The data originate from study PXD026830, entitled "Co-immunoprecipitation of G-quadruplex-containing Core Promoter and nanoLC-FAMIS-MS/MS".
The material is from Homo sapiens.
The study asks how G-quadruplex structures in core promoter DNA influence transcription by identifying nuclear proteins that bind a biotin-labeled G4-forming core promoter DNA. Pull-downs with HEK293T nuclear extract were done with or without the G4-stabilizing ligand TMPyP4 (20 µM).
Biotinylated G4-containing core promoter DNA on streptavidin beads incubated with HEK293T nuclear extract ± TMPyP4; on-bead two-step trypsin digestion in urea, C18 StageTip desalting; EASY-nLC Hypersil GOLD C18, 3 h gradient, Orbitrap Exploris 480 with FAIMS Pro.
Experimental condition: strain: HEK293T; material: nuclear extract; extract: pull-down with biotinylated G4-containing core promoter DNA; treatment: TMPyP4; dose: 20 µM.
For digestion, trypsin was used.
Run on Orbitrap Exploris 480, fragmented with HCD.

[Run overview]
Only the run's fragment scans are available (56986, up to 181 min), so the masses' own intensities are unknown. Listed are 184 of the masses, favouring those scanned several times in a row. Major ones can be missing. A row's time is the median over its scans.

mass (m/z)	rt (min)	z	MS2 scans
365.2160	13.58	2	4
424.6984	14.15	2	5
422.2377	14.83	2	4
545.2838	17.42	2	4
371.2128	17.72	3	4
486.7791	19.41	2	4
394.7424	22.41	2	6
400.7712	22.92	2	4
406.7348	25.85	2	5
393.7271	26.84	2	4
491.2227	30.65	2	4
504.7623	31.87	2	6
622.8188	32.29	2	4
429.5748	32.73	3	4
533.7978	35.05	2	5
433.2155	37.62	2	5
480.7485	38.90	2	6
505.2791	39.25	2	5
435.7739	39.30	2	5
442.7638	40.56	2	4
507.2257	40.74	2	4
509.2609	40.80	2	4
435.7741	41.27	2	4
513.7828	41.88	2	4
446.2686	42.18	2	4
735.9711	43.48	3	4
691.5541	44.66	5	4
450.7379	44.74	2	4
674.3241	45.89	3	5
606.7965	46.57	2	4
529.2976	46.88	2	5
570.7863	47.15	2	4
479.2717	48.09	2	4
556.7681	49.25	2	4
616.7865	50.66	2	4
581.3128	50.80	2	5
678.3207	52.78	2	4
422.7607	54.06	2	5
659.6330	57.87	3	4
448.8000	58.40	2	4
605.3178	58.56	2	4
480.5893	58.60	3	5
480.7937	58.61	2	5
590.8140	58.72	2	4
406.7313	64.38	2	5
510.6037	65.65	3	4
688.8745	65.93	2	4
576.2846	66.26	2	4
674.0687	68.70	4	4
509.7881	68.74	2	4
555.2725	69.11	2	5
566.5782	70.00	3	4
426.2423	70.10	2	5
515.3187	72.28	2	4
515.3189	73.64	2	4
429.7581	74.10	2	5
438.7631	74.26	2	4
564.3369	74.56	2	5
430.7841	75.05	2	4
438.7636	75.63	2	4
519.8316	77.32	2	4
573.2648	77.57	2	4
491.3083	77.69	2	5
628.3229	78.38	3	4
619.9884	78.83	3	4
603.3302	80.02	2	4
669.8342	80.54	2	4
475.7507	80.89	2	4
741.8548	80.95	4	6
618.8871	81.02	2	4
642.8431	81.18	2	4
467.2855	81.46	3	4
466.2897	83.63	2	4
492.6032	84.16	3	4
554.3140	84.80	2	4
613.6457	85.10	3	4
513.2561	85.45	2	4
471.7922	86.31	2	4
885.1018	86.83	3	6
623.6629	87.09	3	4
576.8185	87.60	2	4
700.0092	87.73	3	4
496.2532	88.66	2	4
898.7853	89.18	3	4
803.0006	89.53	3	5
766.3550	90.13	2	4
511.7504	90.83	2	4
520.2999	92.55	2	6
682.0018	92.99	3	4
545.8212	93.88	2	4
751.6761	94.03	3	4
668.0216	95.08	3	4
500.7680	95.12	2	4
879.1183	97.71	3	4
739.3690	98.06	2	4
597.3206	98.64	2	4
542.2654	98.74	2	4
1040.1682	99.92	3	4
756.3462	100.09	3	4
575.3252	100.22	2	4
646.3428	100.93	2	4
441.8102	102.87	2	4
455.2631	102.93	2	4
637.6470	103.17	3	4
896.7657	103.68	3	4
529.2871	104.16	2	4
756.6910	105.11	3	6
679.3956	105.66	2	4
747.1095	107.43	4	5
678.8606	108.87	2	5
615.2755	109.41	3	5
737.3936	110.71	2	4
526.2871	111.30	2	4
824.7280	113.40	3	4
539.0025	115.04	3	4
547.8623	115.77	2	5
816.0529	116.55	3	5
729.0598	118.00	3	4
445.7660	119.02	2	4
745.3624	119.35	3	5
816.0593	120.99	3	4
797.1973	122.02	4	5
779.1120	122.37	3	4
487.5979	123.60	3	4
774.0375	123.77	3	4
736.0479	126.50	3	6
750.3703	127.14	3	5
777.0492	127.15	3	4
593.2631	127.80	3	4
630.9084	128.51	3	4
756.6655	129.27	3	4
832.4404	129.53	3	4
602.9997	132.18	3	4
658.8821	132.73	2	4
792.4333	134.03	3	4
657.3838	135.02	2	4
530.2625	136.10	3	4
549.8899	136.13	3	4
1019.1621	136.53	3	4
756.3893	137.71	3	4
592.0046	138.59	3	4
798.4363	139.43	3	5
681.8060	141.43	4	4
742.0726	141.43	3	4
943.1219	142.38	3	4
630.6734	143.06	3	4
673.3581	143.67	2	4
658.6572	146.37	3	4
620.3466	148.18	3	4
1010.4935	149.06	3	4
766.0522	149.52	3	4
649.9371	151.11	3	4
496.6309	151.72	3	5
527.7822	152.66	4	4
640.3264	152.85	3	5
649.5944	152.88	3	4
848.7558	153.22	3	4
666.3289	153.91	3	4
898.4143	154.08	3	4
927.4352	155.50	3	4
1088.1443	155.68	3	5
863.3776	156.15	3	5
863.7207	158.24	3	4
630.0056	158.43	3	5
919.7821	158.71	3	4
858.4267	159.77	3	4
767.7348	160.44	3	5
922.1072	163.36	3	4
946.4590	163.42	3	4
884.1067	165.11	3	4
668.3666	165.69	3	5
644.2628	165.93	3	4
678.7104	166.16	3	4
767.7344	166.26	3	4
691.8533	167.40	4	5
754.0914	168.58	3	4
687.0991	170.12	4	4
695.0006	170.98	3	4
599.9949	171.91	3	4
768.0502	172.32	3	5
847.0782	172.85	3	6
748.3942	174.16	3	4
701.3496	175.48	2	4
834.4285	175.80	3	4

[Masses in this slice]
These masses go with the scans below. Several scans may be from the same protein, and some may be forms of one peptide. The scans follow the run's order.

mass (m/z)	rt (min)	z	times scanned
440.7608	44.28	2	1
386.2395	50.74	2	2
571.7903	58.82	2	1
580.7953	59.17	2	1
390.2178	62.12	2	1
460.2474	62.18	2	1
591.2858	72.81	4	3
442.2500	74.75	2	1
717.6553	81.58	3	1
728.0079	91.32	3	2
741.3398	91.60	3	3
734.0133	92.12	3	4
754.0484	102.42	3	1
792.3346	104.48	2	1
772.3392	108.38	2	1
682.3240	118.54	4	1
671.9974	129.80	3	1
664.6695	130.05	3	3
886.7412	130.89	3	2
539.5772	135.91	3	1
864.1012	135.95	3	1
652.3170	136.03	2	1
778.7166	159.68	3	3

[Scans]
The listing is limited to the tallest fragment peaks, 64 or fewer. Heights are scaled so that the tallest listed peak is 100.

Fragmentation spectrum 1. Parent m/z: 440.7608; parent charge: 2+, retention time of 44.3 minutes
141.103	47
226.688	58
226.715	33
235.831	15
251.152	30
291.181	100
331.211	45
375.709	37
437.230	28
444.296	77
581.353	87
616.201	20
Labelled peaks:
ion	m/z
y3	331.211
y4	444.296
y5	581.353
y5++	291.181
b3	437.230
y6-NH3++	375.709
internal HL	251.152
Peptide candidates: {"LWHLVGR": "98%"}

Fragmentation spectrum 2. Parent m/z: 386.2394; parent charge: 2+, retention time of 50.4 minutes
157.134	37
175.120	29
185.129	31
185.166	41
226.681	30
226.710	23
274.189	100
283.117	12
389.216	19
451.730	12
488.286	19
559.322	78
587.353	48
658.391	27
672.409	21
Labelled peaks:
ion	m/z
y1	175.120
y2	274.189
y3	389.216
y4	488.286
y5	587.353
y6	658.391
b2	185.129
a2	157.134
Peptide candidates: {"LAVVDVR": "99%"}

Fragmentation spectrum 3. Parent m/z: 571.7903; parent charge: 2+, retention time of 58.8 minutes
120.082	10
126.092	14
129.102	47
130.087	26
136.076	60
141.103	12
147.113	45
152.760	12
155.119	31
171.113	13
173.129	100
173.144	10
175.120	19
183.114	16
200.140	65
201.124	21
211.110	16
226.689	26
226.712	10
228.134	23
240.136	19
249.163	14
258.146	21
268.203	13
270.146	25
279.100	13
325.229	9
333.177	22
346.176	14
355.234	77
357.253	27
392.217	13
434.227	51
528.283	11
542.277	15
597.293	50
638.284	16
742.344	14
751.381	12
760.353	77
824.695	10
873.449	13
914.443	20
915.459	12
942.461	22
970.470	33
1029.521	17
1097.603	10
Labelled peaks:
ion	m/z
y1	147.113
y3	333.177
y4	434.227
y5	597.293
y6	760.353
y7	873.449
y8	942.461
y9++	528.283
b2	201.124
b3	270.146
y1-H2O	129.102
y1-NH3	130.087
y2-H2O	258.146
y6-H2O	742.344
b2-H2O	183.114
a2	173.129
internal S[-18.0106]LY	346.176
Imm-Y	136.076
Peptide candidates: {"SIS[-18.0106]LYYTGEK": "85%", "S[-18.0106]ISLYYTGEK": "5%"}
Same sequence; the site is what is uncertain.

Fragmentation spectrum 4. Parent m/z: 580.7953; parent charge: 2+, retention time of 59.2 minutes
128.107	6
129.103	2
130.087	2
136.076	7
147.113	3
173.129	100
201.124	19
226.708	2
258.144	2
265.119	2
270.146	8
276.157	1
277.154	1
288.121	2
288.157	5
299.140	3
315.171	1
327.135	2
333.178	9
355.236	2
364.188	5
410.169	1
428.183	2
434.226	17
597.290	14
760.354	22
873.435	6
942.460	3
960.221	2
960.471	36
Against scan 3, this peptide measures about 18.01 Da heavier. Shared peaks include scan 3's b2, y1, y3, y4, y5, y6 and y7. Moved by the same mass: that scan's b3 to 288.157, y8 to 960.471.
Labelled peaks:
ion	m/z
y1	147.113
y2	276.157
y3	333.178
y4	434.226
y5	597.290
y6	760.354
y7	873.435
y8	960.471
b2	201.124
b3	288.157
y1-H2O	129.103
y1-NH3	130.087
y2-H2O	258.144
y3-H2O	315.171
y8-H2O	942.460
b3-H2O	270.146
a2	173.129
internal YT	265.119
internal LY	277.154
internal TGE	288.121
internal YY-CO	299.140
internal YY	327.135
internal SLY	364.188
internal YYT	428.183
Imm-Y	136.076
Peptide candidates: {"SISLYYTGEK": "99%"}

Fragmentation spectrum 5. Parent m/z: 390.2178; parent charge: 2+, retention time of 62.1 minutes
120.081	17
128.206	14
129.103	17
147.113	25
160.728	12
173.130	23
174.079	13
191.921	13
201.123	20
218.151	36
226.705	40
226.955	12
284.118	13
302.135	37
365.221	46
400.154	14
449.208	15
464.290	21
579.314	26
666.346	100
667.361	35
Labelled peaks:
ion	m/z
y1	147.113
y2	218.151
y3	365.221
y4	464.290
y5	579.314
y6	666.346
b2	201.123
y1-H2O	129.103
a2	173.130
internal SDV	302.135
internal SDVF	449.208
Imm-F	120.081
Peptide candidates: {"ISDVFAK": "99%"}

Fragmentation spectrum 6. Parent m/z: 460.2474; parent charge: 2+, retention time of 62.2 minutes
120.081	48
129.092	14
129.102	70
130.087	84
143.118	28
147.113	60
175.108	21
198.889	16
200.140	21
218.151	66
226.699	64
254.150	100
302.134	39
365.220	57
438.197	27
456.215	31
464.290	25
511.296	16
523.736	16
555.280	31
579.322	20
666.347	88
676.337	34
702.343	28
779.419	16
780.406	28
Compared with scan 5, this peptide measures about 140.06 Da heavier. The peaks in common include that scan's y1, y2, y3, y4, y5 and y6.
Labelled peaks:
ion	m/z
y1	147.113
y2	218.151
y3	365.220
y4	464.290
y5	579.322
y6	666.347
b3	254.150
b5	456.215
b6	555.280
b7	702.343
y1-H2O	129.102
y1-NH3	130.087
y2-H2O	200.140
b5-H2O	438.197
internal SDV	302.134
Imm-F	120.081
Peptide candidates: {"T[-18.0106]GISDVFAK": "85%"}

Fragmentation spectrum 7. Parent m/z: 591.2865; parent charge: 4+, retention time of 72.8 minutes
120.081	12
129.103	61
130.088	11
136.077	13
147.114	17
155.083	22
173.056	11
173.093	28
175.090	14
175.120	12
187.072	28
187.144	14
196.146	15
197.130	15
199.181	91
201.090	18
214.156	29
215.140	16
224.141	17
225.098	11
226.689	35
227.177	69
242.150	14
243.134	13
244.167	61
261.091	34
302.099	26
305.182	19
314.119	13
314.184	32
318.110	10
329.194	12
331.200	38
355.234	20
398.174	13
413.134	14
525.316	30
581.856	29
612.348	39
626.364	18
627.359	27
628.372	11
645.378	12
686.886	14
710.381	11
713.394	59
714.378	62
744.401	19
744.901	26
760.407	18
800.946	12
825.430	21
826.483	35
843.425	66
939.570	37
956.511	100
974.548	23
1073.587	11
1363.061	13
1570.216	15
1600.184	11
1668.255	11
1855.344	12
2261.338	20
Labelled peaks:
ion	m/z
y1	147.114
y2	244.167
y5	645.378
y6	760.407
y8	974.548
y12++	686.886
y13++	744.401
y14++	800.946
b2	201.090
y1-H2O	129.103
y1-NH3	130.088
y3-NH3	355.234
y8-H2O	956.511
b3-H2O	314.119
a2	173.093
internal EDG	302.099
y13++ isotope	744.901
Peptide candidates: {"EAMEDGEIDGNKVTLDW[+15.9949]AKPK": "70%"}

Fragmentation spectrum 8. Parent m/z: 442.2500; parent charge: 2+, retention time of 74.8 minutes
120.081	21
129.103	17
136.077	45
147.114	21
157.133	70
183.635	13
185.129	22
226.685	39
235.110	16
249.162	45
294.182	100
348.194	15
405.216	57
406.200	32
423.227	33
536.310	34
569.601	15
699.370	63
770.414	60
Labelled peaks:
ion	m/z
y1	147.114
y2	294.182
y3	423.227
y4	536.310
y5	699.370
y6	770.414
b2	185.129
b3	348.194
y1-H2O	129.103
y3-H2O	405.216
y3-NH3	406.200
a2	157.133
internal AY	235.110
Imm-F	120.081
Imm-Y	136.077
Peptide candidates: {"IAYIEFK": "99%"}

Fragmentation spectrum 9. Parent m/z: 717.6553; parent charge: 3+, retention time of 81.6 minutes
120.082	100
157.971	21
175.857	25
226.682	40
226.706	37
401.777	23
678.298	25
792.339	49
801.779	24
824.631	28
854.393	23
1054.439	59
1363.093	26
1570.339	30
Labelled peaks:
ion	m/z
y6	678.298
y7	792.339
y9	1054.439
Imm-F	120.082
Peptide candidates: {"ETGSSKGFGFVDFNSEEDAK": "60%"}

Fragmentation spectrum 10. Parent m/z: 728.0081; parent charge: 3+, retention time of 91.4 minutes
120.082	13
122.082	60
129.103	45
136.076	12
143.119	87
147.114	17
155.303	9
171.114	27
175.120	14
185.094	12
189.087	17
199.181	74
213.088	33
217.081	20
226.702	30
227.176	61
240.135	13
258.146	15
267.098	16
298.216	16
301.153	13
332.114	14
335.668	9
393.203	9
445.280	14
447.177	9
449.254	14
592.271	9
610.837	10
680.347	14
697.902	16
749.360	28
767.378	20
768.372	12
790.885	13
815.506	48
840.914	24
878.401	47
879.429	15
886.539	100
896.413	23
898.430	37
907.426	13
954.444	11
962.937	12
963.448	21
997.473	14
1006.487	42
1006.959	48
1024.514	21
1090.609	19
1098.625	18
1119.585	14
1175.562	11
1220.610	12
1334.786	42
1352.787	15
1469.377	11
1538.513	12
Labelled peaks: no ion series assigned
Peptide candidates: no peptide assigned

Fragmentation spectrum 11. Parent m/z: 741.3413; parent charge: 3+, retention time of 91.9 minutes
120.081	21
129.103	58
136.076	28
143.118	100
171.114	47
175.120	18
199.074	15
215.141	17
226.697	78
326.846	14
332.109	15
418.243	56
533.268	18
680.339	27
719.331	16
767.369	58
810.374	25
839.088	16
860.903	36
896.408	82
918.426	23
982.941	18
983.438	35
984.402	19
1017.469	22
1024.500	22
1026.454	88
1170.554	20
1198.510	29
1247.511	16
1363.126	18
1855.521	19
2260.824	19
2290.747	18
Labelled peaks:
ion	m/z
y1	175.120
y4	418.243
y5	533.268
y6	680.339
y7	767.369
y8	896.408
y9	1024.500
y14++	810.374
y15++	860.903
y16++	918.426
y17++	982.941
y18++	1026.454
b2	171.114
b11	1198.510
b13-H2O++	719.331
a2	143.118
internal TL	215.141
internal SED	332.109
Imm-F	120.081
y17++ isotope	983.438
Peptide candidates: {"GLSEDTTEETLKESFDGSVR + a sodium ion in place of a proton (+21.982 Da) (site open)": "90%"}

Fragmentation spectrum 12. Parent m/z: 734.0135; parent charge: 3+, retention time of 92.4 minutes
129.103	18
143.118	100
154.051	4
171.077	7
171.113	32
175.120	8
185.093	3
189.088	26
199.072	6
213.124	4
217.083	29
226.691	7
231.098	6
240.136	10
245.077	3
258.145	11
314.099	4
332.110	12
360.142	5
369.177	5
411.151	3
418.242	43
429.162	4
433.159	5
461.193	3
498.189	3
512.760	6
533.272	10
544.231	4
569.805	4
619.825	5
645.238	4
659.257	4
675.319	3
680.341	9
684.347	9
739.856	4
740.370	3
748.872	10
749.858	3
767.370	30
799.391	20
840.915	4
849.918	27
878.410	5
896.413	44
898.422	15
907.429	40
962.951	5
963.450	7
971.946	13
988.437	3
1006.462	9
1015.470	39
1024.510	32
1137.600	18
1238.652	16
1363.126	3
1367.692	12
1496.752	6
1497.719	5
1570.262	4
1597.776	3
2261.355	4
Against scan 11, this peptide measures about 21.98 Da lighter. Shared peaks include scan 11's b2, y1, y4, y5, y6, y7, y8 and y9. Moved by the same mass, divided by the ion's charge: scan 11's y14++ to 799.391, y15++ to 849.918, y16++ to 907.429, y17++ to 971.946, y18++ to 1015.470.
Labelled peaks:
ion	m/z
y1	175.120
y4	418.242
y5	533.272
y6	680.341
y7	767.370
y8	896.413
y9	1024.510
y9++	512.760
y10	1137.600
y11	1238.652
y11++	619.825
y12	1367.692
y12++	684.347
y13++	748.872
y14	1597.776
y14++	799.391
y15++	849.918
y16++	907.429
y17++	971.946
y18++	1015.470
b2	171.113
b3	258.145
y8-H2O	878.410
y13-H2O++	739.856
y15-H2O++	840.915
y16-H2O++	898.422
y17-H2O++	962.951
y17-NH3++	963.450
y18-H2O++	1006.462
b3-H2O	240.136
b4-H2O	369.177
a2	143.118
internal SE-CO	189.088
internal SE-H2O	199.072
internal SE	217.083
internal TE	231.098
internal ED	245.077
internal SED-H2O	314.099
internal SED	332.110
internal TEE	360.142
internal SEDT	433.159
internal TTEE	461.193
Peptide candidates: {"GLSEDTTEETLKESFDGSVR": "99%"}

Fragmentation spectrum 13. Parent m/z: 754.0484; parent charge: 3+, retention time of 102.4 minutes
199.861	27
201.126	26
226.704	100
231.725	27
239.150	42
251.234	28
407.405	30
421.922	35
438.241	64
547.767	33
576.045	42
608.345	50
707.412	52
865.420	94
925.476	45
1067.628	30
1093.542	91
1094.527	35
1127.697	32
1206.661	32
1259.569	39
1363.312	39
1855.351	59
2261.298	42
Labelled peaks:
ion	m/z
y4	438.241
y6	608.345
y7	707.412
y9	925.476
b8	865.420
b10	1093.542
b2-NH3	239.150
Peptide candidates: {"VRPEPNGDLDLEAM[+15.9949]VAVFGSK": "90%"}

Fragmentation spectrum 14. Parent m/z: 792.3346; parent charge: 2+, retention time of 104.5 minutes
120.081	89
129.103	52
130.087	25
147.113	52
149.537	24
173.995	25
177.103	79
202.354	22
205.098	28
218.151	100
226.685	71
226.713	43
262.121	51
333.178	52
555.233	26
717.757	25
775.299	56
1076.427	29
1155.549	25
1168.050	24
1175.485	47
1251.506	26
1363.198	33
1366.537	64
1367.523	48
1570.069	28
Labelled peaks:
ion	m/z
y1	147.113
y2	218.151
y3	333.178
y9	1076.427
y10	1175.485
b2	205.098
b3	262.121
b11	1251.506
b12	1366.537
y1-H2O	129.103
y1-NH3	130.087
y7-NH3	775.299
a2	177.103
Imm-F	120.081
Peptide candidates: {"GFGFVDFNSEEDAK with a sodium ion in place of a proton (+21.982 Da) (unlocalised)": "90%"}

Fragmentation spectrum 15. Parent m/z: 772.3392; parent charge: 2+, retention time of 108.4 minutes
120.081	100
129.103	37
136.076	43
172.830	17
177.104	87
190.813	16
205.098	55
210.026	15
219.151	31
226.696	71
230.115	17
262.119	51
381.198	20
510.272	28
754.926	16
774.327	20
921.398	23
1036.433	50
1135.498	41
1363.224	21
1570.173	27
Labelled peaks:
ion	m/z
y7	774.327
y8	921.398
y9	1036.433
y10	1135.498
b2	205.098
b3	262.119
y1-H2O	129.103
a2	177.104
Imm-F	120.081
Peptide candidates: {"GFGFVDFNS[-18.0106]EEDAK": "15%", "GFGFVDFNSEED[-18.0106]AK": "10%", "GFGFVDFNSE[-18.0106]EDAK": "5%", "GFGFVDFNSEE[-18.0106]DAK": "5%"}
Same sequence; the site is what is uncertain.

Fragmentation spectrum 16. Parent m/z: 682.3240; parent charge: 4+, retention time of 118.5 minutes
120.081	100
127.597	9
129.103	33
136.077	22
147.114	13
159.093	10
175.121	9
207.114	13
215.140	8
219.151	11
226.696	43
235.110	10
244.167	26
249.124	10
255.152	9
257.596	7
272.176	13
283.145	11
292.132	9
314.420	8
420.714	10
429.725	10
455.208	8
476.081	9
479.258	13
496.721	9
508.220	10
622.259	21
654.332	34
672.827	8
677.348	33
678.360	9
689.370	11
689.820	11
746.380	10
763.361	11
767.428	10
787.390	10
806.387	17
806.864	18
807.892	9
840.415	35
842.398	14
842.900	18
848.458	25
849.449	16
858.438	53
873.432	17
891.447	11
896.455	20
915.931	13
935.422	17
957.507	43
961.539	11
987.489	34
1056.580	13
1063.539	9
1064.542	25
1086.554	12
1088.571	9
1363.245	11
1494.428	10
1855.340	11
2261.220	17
Labelled peaks:
ion	m/z
y1	147.114
y4	508.220
y5	622.259
y7	806.387
y8	935.422
y9	1063.539
y12++	689.820
y13++	763.361
y14++	806.864
y15++	842.398
y16++	915.931
b6	654.332
b8	896.455
y1-H2O	129.103
b18-H2O++	987.489
internal GYA	292.132
Imm-F	120.081
Imm-Y	136.077
y15++ isotope	842.900
Peptide candidates: {"SKGYAFIEFASFEDAKEALNSC[+57.0215]NK": "99%"}

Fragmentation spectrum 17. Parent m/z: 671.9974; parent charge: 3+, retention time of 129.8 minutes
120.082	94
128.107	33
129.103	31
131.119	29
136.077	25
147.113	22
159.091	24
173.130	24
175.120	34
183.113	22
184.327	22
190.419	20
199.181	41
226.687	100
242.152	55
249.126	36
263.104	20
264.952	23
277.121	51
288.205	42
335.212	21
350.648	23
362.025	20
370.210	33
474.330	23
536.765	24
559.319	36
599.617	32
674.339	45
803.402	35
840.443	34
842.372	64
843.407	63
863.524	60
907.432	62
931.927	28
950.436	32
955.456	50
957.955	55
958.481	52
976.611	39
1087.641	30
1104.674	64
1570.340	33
Labelled peaks:
ion	m/z
y1	175.120
y2	288.205
y5	559.319
y6	674.339
y7	803.402
y14++	843.407
y15++	907.432
y16++	957.955
b2-H2O	183.113
a2	173.130
Imm-F	120.082
Peptide candidates: {"VTQDELKEVFEDAAEIR with a sodium ion in place of a proton (+21.982 Da) (unlocalised)": "90%"}

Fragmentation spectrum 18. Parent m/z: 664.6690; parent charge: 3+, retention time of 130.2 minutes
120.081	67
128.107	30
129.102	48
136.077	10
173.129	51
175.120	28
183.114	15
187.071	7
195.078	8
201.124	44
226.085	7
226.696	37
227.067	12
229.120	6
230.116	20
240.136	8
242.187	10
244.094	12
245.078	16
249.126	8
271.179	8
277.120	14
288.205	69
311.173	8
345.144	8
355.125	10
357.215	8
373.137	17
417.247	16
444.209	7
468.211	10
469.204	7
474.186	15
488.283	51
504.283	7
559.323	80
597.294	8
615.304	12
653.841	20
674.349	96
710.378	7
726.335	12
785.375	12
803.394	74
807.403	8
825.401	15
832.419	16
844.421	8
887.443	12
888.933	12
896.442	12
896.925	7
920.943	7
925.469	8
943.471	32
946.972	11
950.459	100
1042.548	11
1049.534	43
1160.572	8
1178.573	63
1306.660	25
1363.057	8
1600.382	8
Against scan 17, this peptide measures about 21.99 Da lighter. The peaks in common include that scan's y1, y2, y5, y6 and y7. Moved by the same mass, divided by the ion's charge: that scan's y14++ to 832.419, y15++ to 896.442, y16++ to 946.972.
Labelled peaks:
ion	m/z
y1	175.120
y2	288.205
y3	417.247
y4	488.283
y5	559.323
y6	674.349
y7	803.394
y8	950.459
y9	1049.534
y10	1178.573
y11	1306.660
y11++	653.841
y12++	710.378
y14++	832.419
y15++	896.442
y16++	946.972
b2	201.124
b4	444.209
b8	943.471
b9	1042.548
y2-NH3	271.179
y7-H2O	785.375
y10-H2O	1160.572
y15-H2O++	887.443
b2-H2O	183.114
b3-H2O	311.173
b8-H2O	925.469
a2	173.129
internal DA	187.071
internal DE-H2O	227.067
internal EV	229.120
internal TQ	230.116
internal LK	242.187
internal QD	244.094
internal DE	245.078
internal FE-CO	249.126
internal FE	277.120
internal TQD	345.144
internal QDE-H2O	355.125
internal KEV	357.215
internal QDE	373.137
internal TQDE	474.186
internal KEVF	504.283
Imm-F	120.081
Peptide candidates: {"VTQDELKEVFEDAAEIR": "99%"}

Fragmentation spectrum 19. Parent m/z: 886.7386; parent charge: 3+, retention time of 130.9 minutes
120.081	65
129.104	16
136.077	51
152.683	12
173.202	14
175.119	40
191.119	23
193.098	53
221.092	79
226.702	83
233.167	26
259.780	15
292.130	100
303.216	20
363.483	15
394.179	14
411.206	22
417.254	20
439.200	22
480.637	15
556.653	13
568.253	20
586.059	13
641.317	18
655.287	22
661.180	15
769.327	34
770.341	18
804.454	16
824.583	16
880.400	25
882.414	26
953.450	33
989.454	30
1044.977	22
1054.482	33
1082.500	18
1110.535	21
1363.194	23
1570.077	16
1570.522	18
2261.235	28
Labelled peaks:
ion	m/z
y1	175.119
y2	303.216
y3	417.254
y4	568.253
y5	655.287
y6	769.327
y7	882.414
y8	953.450
y9	1082.500
y11++	641.317
y15++	880.400
y17++	989.454
b2	221.092
b3	292.130
b4	439.200
y18-H2O++	1044.977
a2	193.098
a4	411.206
Imm-F	120.081
Imm-Y	136.077
Peptide candidates: {"GYAFIEFASFEDAKEALNSC[+47.9847]NKR": "90%"}

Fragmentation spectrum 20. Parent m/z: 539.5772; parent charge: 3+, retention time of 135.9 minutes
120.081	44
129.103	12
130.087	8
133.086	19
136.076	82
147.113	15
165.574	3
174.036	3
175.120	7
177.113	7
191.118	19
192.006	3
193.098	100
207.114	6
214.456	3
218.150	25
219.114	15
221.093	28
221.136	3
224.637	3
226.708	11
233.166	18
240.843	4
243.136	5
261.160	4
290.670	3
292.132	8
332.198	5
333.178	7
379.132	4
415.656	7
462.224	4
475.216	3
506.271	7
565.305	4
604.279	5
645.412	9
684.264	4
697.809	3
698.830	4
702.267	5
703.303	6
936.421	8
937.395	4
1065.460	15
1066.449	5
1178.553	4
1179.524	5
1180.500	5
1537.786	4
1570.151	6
Labelled peaks:
ion	m/z
y1	147.113
y2	218.150
y3	333.178
y4	462.224
y9	1065.460
y10	1178.553
y12++	698.830
b2	221.093
b3	292.132
b6	703.303
y1-H2O	129.103
y1-NH3	130.087
a2	193.098
internal AF-CO	191.118
internal AF	219.114
internal FI-CO	233.166
internal FI	261.160
internal AFI	332.198
Imm-F	120.081
Imm-Y	136.076
Peptide candidates: {"GYAFIEFASFEDAK, carrying a sodium ion in place of a proton (+21.982 Da) at an undetermined site": "90%"}

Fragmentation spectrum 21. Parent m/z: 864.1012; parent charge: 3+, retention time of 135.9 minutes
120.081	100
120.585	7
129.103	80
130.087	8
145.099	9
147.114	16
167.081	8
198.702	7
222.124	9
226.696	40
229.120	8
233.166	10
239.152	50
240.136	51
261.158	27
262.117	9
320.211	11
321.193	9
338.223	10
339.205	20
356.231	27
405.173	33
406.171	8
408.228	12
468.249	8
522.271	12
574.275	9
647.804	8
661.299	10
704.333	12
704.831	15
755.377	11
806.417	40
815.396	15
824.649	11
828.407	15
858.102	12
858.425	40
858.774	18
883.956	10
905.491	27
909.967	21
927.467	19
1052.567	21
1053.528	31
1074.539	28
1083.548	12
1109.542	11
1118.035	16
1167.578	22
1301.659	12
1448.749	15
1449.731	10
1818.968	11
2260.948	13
Labelled peaks: no ion series assigned
Peptide candidates: no confident match

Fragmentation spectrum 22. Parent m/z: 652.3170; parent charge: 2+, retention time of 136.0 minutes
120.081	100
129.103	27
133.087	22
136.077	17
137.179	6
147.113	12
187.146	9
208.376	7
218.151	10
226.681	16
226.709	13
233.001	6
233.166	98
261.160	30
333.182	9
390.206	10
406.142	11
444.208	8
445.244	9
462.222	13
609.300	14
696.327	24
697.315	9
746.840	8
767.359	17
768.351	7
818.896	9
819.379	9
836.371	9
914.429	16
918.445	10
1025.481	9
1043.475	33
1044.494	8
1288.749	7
Against scan 20, this peptide measures about 313.09 Da lighter. Recurring here: scan 20's y1, y2, y3 and y4. Shifted by that mass: that scan's b6 to 390.206 (b3 here).
Labelled peaks:
ion	m/z
y1	147.113
y2	218.151
y3	333.182
y4	462.222
y5	609.300
y6	696.327
y7	767.359
y8	914.429
y9	1043.475
b2	261.160
b3	390.206
y1-H2O	129.103
y4-H2O	444.208
y9-H2O	1025.481
a2	233.166
Imm-F	120.081
Peptide candidates: {"FIEFASFEDAK": "99%"}

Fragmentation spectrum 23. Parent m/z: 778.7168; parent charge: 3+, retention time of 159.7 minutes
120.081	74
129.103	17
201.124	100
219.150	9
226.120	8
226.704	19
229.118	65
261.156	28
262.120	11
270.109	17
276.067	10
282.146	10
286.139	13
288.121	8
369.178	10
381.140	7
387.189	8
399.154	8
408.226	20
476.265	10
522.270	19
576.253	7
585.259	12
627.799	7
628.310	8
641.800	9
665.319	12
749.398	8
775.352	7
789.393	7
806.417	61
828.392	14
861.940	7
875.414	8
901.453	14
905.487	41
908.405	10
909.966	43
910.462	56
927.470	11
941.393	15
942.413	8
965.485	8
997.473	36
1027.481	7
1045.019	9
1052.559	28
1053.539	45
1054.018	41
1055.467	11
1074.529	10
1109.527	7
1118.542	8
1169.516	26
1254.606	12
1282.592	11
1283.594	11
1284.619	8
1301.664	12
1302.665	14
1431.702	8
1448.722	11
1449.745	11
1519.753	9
Labelled peaks: no ion series assigned
Peptide candidates: unassigned

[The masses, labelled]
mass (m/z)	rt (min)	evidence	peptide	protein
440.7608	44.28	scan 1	LWHLVGR	WDR6
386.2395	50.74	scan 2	LAVVDVR	NCL
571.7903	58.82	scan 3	SIS[-18.0106]LYYTGEK (site uncertain)	NCL
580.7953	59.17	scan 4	SISLYYTGEK	NCL
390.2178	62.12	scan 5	ISDVFAK	NCL
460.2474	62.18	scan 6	T[-18.0106]GISDVFAK	NCL
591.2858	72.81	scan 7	EAMEDGEIDGNKVTLDW[+15.9949]AKPK (uncertain)	NCL, if the peptide is right
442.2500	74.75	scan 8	IAYIEFK	NCL
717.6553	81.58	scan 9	ETGSSKGFGFVDFNSEEDAK (uncertain)	NCL, if the peptide is right
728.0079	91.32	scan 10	unknown	-
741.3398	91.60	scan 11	GLSEDTTEETLKESFDGSVR with a sodium ion in place of a proton (+21.982 Da) (unlocalised)	NCL
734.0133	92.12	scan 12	GLSEDTTEETLKESFDGSVR	NCL
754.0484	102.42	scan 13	VRPEPNGDLDLEAM[+15.9949]VAVFGSK	WDR6
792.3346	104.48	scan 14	GFGFVDFNSEEDAK + a sodium ion in place of a proton (+21.982 Da) (site open)	NCL
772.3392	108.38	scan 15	GFGFVDFNS[-18.0106]EEDAK (only a guess)	NCL, if the peptide is right
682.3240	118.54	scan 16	SKGYAFIEFASFEDAKEALNSC[+57.0215]NK	NCL
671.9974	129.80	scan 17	VTQDELKEVFEDAAEIR, carrying a sodium ion in place of a proton (+21.982 Da) at an undetermined site	NCL
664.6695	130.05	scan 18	VTQDELKEVFEDAAEIR	NCL
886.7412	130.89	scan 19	GYAFIEFASFEDAKEALNSC[+47.9847]NKR	NCL
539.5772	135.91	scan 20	GYAFIEFASFEDAK + a sodium ion in place of a proton (+21.982 Da) (site open)	NCL
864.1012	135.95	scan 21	unknown	-
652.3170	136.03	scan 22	FIEFASFEDAK	NCL
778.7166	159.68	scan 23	unknown	-

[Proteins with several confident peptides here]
- Scans 1 and 13: 2 peptides of tRNA (34-2'-O)-methyltransferase regulator WDR6 (WDR6, Q9NNW5). These scans cover residues 70-90 and 324-330 of its 1121 residues.
- Scans 2, 3, 4, 5, 6, 8, 11, 12, 14, 16, 17, 18, 19, 20 and 22: 12 peptides of Nucleolin (NCL, P19338). These scans cover residues 325-333, 336-342, 404-420, 431-437, 458-467, 522-546, 578-597 and 611-624 of its 710 residues. Scans 7, 9 and 15 may belong here too.